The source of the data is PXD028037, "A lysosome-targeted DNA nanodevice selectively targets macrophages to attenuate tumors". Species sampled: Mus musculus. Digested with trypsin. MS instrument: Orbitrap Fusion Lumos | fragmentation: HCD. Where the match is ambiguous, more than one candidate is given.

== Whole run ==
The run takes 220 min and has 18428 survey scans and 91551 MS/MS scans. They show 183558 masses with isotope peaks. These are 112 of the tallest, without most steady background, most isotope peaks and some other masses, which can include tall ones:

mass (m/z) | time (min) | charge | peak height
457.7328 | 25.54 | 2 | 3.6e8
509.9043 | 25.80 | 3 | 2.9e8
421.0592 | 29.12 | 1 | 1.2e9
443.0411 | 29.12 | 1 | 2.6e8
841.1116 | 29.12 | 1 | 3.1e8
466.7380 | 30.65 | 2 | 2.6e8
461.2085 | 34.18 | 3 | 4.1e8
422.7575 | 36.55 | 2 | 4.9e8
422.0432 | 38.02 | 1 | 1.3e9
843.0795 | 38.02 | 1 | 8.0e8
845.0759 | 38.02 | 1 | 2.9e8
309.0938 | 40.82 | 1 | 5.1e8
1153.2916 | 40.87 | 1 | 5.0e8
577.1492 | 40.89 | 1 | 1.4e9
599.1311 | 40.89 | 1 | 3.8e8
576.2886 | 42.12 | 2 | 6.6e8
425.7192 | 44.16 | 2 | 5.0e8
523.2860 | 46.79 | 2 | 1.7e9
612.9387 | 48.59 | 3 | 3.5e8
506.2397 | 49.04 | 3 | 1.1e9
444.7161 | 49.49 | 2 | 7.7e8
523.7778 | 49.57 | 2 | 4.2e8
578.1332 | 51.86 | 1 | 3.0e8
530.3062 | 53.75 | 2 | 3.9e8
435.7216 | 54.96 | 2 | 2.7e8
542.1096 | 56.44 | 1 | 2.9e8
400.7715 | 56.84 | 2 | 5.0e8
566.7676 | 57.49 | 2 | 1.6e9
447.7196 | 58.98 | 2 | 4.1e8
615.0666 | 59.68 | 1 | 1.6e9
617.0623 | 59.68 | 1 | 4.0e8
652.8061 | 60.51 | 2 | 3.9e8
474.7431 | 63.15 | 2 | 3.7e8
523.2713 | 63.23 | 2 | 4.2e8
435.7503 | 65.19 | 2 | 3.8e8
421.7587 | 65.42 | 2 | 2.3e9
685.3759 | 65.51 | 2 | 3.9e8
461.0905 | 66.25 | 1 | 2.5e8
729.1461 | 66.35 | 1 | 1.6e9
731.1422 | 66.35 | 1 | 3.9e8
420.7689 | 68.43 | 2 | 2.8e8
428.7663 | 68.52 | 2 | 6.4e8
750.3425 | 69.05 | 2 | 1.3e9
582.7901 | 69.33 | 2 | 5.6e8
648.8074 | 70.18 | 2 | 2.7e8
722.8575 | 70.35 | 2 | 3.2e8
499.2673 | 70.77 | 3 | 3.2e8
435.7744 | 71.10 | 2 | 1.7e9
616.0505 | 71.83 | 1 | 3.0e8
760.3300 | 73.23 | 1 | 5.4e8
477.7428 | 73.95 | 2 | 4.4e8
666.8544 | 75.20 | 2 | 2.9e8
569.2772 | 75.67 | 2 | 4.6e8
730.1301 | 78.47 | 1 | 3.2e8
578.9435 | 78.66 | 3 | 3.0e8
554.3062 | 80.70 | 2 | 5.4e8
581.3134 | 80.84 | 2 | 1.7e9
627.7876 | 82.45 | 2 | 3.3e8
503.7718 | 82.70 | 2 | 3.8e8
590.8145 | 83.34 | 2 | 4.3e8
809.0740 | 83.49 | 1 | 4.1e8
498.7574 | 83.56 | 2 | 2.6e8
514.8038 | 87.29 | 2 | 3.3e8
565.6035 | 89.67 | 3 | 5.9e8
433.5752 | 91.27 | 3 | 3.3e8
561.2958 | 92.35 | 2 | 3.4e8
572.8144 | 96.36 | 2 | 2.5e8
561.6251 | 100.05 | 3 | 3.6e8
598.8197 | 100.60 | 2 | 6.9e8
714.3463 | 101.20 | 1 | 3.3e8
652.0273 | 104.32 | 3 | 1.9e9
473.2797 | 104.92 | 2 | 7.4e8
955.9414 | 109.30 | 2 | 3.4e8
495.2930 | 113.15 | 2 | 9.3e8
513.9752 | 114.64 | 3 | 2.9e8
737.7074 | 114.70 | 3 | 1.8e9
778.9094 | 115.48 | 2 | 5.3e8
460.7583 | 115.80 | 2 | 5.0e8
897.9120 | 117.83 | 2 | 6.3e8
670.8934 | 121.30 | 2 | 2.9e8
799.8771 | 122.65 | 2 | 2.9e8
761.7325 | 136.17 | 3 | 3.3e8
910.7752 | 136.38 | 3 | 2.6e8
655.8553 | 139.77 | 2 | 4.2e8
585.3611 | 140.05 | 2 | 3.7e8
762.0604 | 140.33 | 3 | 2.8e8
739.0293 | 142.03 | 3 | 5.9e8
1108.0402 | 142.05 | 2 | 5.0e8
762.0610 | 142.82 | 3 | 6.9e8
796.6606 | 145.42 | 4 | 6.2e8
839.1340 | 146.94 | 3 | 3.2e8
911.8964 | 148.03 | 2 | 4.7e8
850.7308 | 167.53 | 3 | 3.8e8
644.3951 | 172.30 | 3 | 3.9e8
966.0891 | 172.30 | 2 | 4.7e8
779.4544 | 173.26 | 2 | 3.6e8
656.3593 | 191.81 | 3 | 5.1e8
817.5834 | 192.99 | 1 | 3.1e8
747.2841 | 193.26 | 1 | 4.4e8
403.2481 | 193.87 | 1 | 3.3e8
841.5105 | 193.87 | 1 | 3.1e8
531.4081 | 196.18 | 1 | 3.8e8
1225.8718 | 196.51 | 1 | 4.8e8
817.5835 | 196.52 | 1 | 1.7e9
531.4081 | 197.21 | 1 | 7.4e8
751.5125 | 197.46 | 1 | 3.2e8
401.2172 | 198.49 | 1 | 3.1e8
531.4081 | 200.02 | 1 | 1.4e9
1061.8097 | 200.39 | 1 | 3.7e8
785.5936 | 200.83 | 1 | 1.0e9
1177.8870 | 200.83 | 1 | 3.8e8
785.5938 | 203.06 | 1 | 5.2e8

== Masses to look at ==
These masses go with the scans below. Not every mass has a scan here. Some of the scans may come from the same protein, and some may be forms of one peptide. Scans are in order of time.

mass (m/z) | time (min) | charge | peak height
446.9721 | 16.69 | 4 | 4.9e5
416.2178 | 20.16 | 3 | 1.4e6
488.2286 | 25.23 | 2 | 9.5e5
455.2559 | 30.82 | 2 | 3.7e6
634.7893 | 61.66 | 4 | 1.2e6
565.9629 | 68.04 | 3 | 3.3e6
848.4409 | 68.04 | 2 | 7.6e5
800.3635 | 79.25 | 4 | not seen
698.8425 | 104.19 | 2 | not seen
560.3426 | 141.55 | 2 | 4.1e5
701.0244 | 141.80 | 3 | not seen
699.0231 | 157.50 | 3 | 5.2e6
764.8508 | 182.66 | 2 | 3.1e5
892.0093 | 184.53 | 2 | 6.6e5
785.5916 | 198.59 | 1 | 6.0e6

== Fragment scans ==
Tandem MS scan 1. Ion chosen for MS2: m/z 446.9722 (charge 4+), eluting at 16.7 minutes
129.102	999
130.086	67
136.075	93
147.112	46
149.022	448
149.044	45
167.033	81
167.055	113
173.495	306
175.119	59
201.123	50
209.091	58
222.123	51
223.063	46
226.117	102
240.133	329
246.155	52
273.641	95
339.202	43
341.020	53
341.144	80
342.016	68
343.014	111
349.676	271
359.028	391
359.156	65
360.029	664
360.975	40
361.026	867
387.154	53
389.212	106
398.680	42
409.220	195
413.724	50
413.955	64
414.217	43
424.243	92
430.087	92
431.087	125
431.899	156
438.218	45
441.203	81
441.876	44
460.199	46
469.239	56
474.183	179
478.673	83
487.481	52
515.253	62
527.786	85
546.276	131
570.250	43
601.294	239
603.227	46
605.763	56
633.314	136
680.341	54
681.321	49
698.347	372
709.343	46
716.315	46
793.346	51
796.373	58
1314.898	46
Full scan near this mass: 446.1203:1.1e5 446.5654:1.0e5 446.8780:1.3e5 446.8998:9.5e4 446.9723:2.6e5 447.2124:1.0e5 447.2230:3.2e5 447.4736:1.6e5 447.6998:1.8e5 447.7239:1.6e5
Candidate sequences:
1) DKDDEKVEKPPDNQK - 99%
Fragment matches:
147.11: y1
389.21: y3
601.29: y5
698.35: y6
349.68: y6^2
413.72: y7^2
527.79: y9^2
359.16: b3
474.18: b4
603.23: b5
129.10: y1-H2O
130.09: y1-NH3
680.34: y6-H2O
681.32: y6-NH3
469.24: y8-H2O^2
226.12: b2-H2O
341.14: b3-H2O

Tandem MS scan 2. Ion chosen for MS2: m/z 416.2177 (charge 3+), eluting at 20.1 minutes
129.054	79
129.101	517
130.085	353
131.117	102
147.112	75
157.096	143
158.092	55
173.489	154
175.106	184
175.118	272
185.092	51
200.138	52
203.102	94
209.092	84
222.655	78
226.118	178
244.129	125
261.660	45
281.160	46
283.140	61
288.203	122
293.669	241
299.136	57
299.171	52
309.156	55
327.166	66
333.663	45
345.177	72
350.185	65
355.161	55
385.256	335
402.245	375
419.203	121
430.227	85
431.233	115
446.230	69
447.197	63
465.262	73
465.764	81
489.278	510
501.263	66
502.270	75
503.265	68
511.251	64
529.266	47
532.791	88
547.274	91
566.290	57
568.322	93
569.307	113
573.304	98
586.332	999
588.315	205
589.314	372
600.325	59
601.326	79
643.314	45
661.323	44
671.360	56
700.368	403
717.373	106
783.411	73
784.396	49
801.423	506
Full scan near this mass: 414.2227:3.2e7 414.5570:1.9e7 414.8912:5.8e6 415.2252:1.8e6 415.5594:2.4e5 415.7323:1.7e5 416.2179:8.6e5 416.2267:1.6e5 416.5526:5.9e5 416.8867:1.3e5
Candidate sequences:
1) TTDKTNPSNLR - 99%
Fragment matches:
175.12: y1
288.20: y2
402.25: y3
489.28: y4
586.33: y5
293.67: y5^2
700.37: y6
801.42: y7
465.26: y8^2
573.30: y10^2
203.10: b2
446.23: b4
547.27: b5
661.32: b6
158.09: y1-NH3
568.32: y5-H2O
569.31: y5-NH3
783.41: y7-H2O
784.40: y7-NH3
185.09: b2-H2O
529.27: b5-H2O
643.31: b6-H2O
175.11: a2
244.13: int. DK
299.14: int. NPS
327.17: int. TDK-H2O
345.18: int. TDK
465.76: y8^2 13C

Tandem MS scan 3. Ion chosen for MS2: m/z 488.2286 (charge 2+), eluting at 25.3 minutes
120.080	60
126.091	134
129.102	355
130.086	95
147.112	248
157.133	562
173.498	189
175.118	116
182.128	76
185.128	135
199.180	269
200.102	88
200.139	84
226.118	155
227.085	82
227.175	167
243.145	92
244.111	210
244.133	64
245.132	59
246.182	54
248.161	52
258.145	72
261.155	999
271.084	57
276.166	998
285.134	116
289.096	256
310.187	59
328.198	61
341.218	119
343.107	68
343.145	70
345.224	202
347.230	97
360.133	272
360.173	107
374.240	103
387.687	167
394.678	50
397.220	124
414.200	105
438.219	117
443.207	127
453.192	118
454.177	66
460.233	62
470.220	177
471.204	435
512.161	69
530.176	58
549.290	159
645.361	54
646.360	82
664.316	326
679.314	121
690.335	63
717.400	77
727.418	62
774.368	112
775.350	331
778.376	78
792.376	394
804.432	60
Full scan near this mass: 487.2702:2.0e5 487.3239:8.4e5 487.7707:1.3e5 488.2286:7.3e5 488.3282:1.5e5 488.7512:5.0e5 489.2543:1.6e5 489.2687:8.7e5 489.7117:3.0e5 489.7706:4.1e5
Candidate sequences: no reliable match

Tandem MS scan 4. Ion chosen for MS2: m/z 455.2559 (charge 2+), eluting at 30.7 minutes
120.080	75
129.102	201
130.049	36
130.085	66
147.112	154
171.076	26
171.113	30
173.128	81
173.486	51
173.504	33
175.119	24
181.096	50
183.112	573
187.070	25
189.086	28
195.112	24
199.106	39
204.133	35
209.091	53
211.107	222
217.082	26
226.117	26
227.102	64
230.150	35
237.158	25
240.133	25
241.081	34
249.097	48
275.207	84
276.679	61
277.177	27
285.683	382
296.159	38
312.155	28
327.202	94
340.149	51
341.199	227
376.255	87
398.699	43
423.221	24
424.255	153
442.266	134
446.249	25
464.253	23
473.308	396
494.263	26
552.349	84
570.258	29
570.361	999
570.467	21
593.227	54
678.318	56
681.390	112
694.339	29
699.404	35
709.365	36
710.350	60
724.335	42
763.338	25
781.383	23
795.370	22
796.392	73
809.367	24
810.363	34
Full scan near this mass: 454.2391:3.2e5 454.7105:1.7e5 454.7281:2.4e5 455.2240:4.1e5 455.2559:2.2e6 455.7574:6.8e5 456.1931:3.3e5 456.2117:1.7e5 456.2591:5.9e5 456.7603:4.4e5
Candidate sequences:
1) (pyro)-QVEPPTKK - 99%
Fragment matches:
147.11: y1
275.21: y2
376.26: y3
473.31: y4
237.16: y4^2
570.36: y5
285.68: y5^2
699.40: y6
211.11: b2
340.15: b3
129.10: y1-H2O
130.09: y1-NH3
552.35: y5-H2O
276.68: y5-H2O^2
681.39: y6-H2O
341.20: y6-H2O^2
183.11: a2
312.16: a3
446.25: p-H2O^2
171.11: int. PT-CO
181.10: int. PT-H2O
195.11: int. PP
199.11: int. PT
209.09: int. EP-H2O
227.10: int. EP
230.15: int. TK
296.16: int. PPT
327.20: int. PTK
423.22: int. VEPP
424.26: int. PPTK

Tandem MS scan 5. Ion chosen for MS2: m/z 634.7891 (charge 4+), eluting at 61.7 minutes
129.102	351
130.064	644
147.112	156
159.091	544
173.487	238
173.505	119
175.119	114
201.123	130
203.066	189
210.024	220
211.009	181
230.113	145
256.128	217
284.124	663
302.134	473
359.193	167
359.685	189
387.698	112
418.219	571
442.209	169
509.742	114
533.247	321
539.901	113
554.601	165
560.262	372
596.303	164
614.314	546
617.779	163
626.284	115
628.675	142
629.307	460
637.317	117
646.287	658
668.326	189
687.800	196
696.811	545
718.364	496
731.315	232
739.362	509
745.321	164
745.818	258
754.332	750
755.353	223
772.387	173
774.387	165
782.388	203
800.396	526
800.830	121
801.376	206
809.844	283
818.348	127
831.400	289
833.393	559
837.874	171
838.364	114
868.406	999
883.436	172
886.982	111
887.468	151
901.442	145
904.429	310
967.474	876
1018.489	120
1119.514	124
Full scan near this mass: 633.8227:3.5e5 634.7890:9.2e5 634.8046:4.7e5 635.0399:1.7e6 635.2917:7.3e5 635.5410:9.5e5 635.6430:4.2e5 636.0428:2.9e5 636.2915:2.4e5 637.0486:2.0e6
Candidate sequences:
1) KTEPSAWTQDTGDTNAN(deam)GKDWGR - 99%
Fragment matches:
175.12: y1
418.22: y3
533.25: y4
718.36: y6
359.69: y6^2
833.39: y7
904.43: y8
509.74: y9^2
1119.51: y10
560.26: y10^2
617.78: y11^2
646.29: y12^2
696.81: y13^2
754.33: y14^2
818.35: y15^2
359.19: b3
614.31: b6
800.40: b7
901.44: b8
687.80: y13-H2O^2
745.32: y14-H2O^2
745.82: y14-NH3^2
809.84: y15-NH3^2
596.30: b6-H2O
782.39: b7-H2O
883.44: b8-H2O
230.11: int. TQ
256.13: int. PSA
442.21: int. PSAW
159.09: immonium W

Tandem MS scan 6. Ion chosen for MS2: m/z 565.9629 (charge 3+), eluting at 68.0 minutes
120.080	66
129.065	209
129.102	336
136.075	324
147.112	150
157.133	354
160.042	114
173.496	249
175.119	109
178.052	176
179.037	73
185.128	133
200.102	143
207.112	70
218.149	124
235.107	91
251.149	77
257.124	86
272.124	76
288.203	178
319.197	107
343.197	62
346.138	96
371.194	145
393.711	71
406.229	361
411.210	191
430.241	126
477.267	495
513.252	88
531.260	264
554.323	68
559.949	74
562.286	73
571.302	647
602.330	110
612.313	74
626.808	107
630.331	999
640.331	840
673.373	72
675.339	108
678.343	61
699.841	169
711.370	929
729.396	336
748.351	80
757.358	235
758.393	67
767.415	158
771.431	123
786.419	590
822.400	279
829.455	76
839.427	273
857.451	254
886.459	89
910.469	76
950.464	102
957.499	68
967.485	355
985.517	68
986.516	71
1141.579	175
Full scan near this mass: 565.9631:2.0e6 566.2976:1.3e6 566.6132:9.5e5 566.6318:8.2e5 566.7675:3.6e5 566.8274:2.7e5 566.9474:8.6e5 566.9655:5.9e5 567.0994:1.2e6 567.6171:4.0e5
Candidate sequences:
1) KMVGDVVGAQAYASTAK - 99%
Fragment matches:
147.11: y1
218.15: y2
319.20: y3
406.23: y4
477.27: y5
640.33: y6
711.37: y7
839.43: y8
910.47: y9
967.49: y10
531.26: b5
630.33: b6
729.40: b7
786.42: b8
393.71: b8^2
857.45: b9
985.52: b10
129.10: y1-H2O
822.40: y8-NH3
411.21: y8-H2O^2
950.46: y10-NH3
513.25: b5-H2O
257.12: b5-H2O^2
612.31: b6-H2O
602.33: a6
829.46: a9
129.07: int. GA
200.10: int. AQ
207.11: int. AY-CO
235.11: int. AY
272.12: int. VGD
371.19: int. VGDV
136.08: immonium Y
986.52: b10 13C

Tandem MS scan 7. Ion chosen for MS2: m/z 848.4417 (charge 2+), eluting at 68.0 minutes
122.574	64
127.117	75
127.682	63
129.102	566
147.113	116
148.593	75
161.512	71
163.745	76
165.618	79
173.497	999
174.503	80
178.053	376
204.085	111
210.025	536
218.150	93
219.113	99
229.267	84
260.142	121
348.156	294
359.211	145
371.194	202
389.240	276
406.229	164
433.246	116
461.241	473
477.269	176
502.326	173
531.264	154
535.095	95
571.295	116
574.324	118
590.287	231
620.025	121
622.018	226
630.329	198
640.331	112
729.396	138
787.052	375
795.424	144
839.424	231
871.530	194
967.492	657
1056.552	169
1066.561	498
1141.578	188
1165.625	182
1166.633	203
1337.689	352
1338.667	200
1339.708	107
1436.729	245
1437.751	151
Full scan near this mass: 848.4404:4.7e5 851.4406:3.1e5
Same neutral mass as scan 6, at another charge and at about the same time. Shared peaks include scan 6's b7, y1, y2, y4, y5, y6, y8 and y10.
Candidate sequences:
1) KMVGDVVGAQAYASTAK - 99%
Fragment matches:
147.11: y1
218.15: y2
406.23: y4
477.27: y5
640.33: y6
839.42: y8
967.49: y10
1066.56: y11
1165.63: y12
1337.69: y14
1436.73: y15
260.14: b2
359.21: b3
531.26: b5
630.33: b6
729.40: b7
1056.55: b11
129.10: y1-H2O
371.19: int. VGDV
1166.63: y12 13C

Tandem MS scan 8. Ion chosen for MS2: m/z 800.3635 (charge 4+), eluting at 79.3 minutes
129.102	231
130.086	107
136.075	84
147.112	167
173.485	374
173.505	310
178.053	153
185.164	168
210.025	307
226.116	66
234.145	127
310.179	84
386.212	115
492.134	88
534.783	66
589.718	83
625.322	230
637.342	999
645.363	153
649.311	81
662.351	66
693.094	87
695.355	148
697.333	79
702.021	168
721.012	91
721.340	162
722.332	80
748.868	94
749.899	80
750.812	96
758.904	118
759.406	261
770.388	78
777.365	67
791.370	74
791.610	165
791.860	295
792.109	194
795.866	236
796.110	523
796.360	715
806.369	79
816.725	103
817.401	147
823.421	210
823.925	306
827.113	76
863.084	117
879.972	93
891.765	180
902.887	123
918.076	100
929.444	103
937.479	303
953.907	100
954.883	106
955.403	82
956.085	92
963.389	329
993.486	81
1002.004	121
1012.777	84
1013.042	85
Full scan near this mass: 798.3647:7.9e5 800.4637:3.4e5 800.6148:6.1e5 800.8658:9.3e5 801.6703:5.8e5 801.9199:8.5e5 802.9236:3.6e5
Candidate sequences:
1) (pyro)-QGEDNSHTQDTEDLEKDTREELPVNTSK - 90%
Fragment matches:
147.11: y1
234.15: y2
645.36: y6
637.34: y11^2
758.90: y13^2
823.42: y14^2
879.97: y15^2
937.48: y16^2
625.32: y16^3
1002.00: y17^2
702.02: y18^3
816.73: y21^3
929.44: y24^3
963.39: b17^2
129.10: y1-H2O
130.09: y1-NH3
749.90: y13-H2O^2
993.49: y17-NH3^2
589.72: b11-H2O^2
954.88: b17-NH3^2
795.87: p-H2O^4
796.11: p-NH3^4
796.36: p-NH3^4 13C
823.93: y14^2 13C

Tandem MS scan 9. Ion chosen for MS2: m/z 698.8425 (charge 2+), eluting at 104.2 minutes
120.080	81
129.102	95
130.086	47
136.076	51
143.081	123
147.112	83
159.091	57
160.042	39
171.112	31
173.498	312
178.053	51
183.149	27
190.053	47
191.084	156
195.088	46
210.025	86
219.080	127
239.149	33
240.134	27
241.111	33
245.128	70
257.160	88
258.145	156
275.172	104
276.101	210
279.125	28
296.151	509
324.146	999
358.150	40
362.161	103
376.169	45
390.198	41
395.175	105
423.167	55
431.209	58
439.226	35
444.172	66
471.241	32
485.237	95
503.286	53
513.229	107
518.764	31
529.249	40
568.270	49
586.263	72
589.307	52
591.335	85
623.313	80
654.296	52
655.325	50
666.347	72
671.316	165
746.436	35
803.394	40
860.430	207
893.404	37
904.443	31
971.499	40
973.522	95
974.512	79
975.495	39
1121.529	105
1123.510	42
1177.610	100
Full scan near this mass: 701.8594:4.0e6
Candidate sequences: unknown
Several fragments fit a peptide of similar m/z: SMGFIGHYLDQK (2+, m/z 698.34): y1 147.11, b2 219.08, y2 275.17, b3 276.10, y3 390.20, b4 423.17, y4 503.29, y5 666.35, y7 860.43

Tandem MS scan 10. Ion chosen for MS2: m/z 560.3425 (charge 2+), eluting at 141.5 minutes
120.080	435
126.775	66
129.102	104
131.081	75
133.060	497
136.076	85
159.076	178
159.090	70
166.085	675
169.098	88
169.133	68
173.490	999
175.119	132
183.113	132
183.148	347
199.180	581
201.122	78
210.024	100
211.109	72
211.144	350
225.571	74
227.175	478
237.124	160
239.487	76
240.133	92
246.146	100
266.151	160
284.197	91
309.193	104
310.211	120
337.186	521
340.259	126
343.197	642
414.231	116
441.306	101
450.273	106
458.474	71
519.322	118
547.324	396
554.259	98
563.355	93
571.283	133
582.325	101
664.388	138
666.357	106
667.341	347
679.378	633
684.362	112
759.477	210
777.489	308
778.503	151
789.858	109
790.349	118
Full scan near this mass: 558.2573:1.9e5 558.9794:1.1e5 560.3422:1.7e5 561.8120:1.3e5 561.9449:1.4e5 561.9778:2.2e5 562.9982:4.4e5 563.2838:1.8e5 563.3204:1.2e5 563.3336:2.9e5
Candidate sequences:
1) LILTPPAAPLN - 99%
Fragment matches:
133.06: y1
246.15: y2
343.20: y3
414.23: y4
582.33: y6
679.38: y7
227.18: b2
340.26: b3
441.31: b4
777.49: b8
759.48: b8-H2O
199.18: a2
240.13: int. PAA
266.15: int. PPA
337.19: int. PPAA
450.27: int. PAAPL
547.32: int. PPAAPL

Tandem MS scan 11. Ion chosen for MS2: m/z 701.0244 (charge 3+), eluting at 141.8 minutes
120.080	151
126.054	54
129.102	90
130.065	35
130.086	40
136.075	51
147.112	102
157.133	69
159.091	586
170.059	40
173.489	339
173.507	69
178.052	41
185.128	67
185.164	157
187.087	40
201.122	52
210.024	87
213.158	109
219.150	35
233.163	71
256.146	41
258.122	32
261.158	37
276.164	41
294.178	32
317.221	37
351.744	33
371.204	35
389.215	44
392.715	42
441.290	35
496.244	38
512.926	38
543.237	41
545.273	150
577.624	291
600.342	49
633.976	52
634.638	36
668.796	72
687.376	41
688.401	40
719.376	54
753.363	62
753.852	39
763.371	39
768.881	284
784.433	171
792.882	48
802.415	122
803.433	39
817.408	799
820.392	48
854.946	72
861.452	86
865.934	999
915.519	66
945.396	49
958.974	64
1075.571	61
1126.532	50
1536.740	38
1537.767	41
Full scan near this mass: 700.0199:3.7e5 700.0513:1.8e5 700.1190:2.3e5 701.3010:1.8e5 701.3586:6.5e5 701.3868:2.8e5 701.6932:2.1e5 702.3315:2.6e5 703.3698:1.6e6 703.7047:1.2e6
Candidate sequences:
1) IAWPPPAELGGSGSALEEGIK and a sodium ion in place of a proton (+21.982 Da), position not fixed by the fragments - 40%
2) other - 60%
Fragment matches:
147.11: y1
317.22: y3
1126.53: y12
1536.74: y16
768.88: y16^2
817.41: y17^2
865.93: y18^2
577.62: y18^3
958.97: y19^2
185.13: b2
371.20: b3
129.10: y1-H2O
130.09: y1-NH3
157.13: a2
258.12: int. AW
159.09: immonium W

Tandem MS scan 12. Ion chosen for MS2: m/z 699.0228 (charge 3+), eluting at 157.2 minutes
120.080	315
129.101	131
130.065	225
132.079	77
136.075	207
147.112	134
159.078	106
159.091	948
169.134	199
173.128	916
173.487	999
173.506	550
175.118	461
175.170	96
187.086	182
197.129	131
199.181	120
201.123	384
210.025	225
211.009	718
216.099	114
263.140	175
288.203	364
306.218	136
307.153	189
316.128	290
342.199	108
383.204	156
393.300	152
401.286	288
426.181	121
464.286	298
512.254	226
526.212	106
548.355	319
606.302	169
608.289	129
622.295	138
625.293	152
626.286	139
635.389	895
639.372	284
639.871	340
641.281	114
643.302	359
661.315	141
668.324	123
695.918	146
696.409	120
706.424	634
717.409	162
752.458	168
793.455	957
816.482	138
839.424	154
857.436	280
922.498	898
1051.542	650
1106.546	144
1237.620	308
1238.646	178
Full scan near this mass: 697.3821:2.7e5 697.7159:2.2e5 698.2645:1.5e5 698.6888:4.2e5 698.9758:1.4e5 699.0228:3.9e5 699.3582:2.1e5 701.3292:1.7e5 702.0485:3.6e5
Candidate sequences: no reliable match
Several fragments fit a peptide of similar m/z: TVSQSSAPVWEESASFLIR (3+, m/z 698.69): y1 175.12, b2 201.12, y2 288.20, y3 401.29, y4 548.36, y5 635.39, b7 661.32, y6 706.42, y7 793.46, b9 857.44, y8 922.50, y9 1051.54, y10 1237.62

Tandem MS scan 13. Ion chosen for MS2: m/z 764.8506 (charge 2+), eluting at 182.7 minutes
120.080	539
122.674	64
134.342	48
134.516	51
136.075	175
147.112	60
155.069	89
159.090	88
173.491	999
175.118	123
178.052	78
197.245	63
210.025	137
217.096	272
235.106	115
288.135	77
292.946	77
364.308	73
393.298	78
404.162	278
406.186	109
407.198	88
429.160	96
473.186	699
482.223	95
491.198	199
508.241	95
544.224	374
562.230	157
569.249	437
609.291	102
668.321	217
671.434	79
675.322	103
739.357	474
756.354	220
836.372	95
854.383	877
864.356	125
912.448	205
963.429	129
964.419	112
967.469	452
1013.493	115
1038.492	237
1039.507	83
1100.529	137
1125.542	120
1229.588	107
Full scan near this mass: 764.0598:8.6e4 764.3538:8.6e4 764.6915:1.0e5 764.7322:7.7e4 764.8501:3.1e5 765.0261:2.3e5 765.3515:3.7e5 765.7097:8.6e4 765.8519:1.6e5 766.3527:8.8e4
Candidate sequences:
1) C(pyrocam)IFSAIDAVYC(cam)AR - 55%
2) other - 45%
Fragment matches:
175.12: y1
406.19: y3
569.25: y4
668.32: y5
739.36: y6
854.38: y7
967.47: y8
1038.49: y9
1125.54: y10
404.16: b3
491.20: b4
562.23: b5
675.32: b6
836.37: y7-H2O
473.19: b4-H2O
544.22: b5-H2O
217.10: int. FS-H2O
235.11: int. FS
120.08: immonium F
136.08: immonium Y

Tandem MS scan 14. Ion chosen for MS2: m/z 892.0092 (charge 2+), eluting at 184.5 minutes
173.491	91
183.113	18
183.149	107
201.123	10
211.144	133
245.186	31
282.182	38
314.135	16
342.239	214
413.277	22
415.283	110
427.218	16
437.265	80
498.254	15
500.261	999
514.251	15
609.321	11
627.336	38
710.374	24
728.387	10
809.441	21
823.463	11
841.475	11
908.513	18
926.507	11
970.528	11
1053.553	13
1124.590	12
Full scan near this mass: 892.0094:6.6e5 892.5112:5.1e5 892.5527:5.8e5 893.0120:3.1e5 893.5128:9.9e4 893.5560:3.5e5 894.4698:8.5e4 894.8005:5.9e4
Candidate sequences:
1) VTVPESSLITLETAPLL - 90%
Fragment matches:
245.19: y2
342.24: y3
413.28: y4
201.12: b2
183.11: b2-H2O
282.18: b3-H2O
908.51: b9-H2O

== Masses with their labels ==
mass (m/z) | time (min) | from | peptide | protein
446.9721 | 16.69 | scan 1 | DKDDEKVEKPPDNQK | Thoc2
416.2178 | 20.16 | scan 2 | TTDKTNPSNLR | Tank
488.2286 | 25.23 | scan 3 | unknown | -
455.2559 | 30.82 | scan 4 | (pyro)-QVEPPTKK | Eef1d
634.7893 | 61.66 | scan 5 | KTEPSAWTQDTGDTNAN(deam)GKDWGR | Mtdh
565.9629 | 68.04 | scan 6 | KMVGDVVGAQAYASTAK | Ifitm2
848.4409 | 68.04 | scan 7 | KMVGDVVGAQAYASTAK | Ifitm2
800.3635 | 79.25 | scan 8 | (pyro)-QGEDNSHTQDTEDLEKDTREELPVNTSK | Mtdh
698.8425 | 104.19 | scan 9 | unknown | -
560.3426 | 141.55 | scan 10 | LILTPPAAPLN | Lipe
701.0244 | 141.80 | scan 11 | IAWPPPAELGGSGSALEEGIK and a sodium ion in place of a proton (+21.982 Da), position not fixed by the fragments (only a guess) | Lima1, if the peptide is right
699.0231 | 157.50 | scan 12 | unknown | -
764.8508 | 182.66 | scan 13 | C(pyrocam)IFSAIDAVYC(cam)AR (uncertain) | Thoc2, if the peptide is right
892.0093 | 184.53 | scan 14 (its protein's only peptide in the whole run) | VTVPESSLITLETAPLL | Tmem115 (rests on one peptide)
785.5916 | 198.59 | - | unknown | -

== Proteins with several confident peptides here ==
- Scans 5 and 8: 2 peptides of Protein LYRIC (Mtdh, Q80WJ7). These scans cover residues 313-335 and 449-476 of its 579 residues.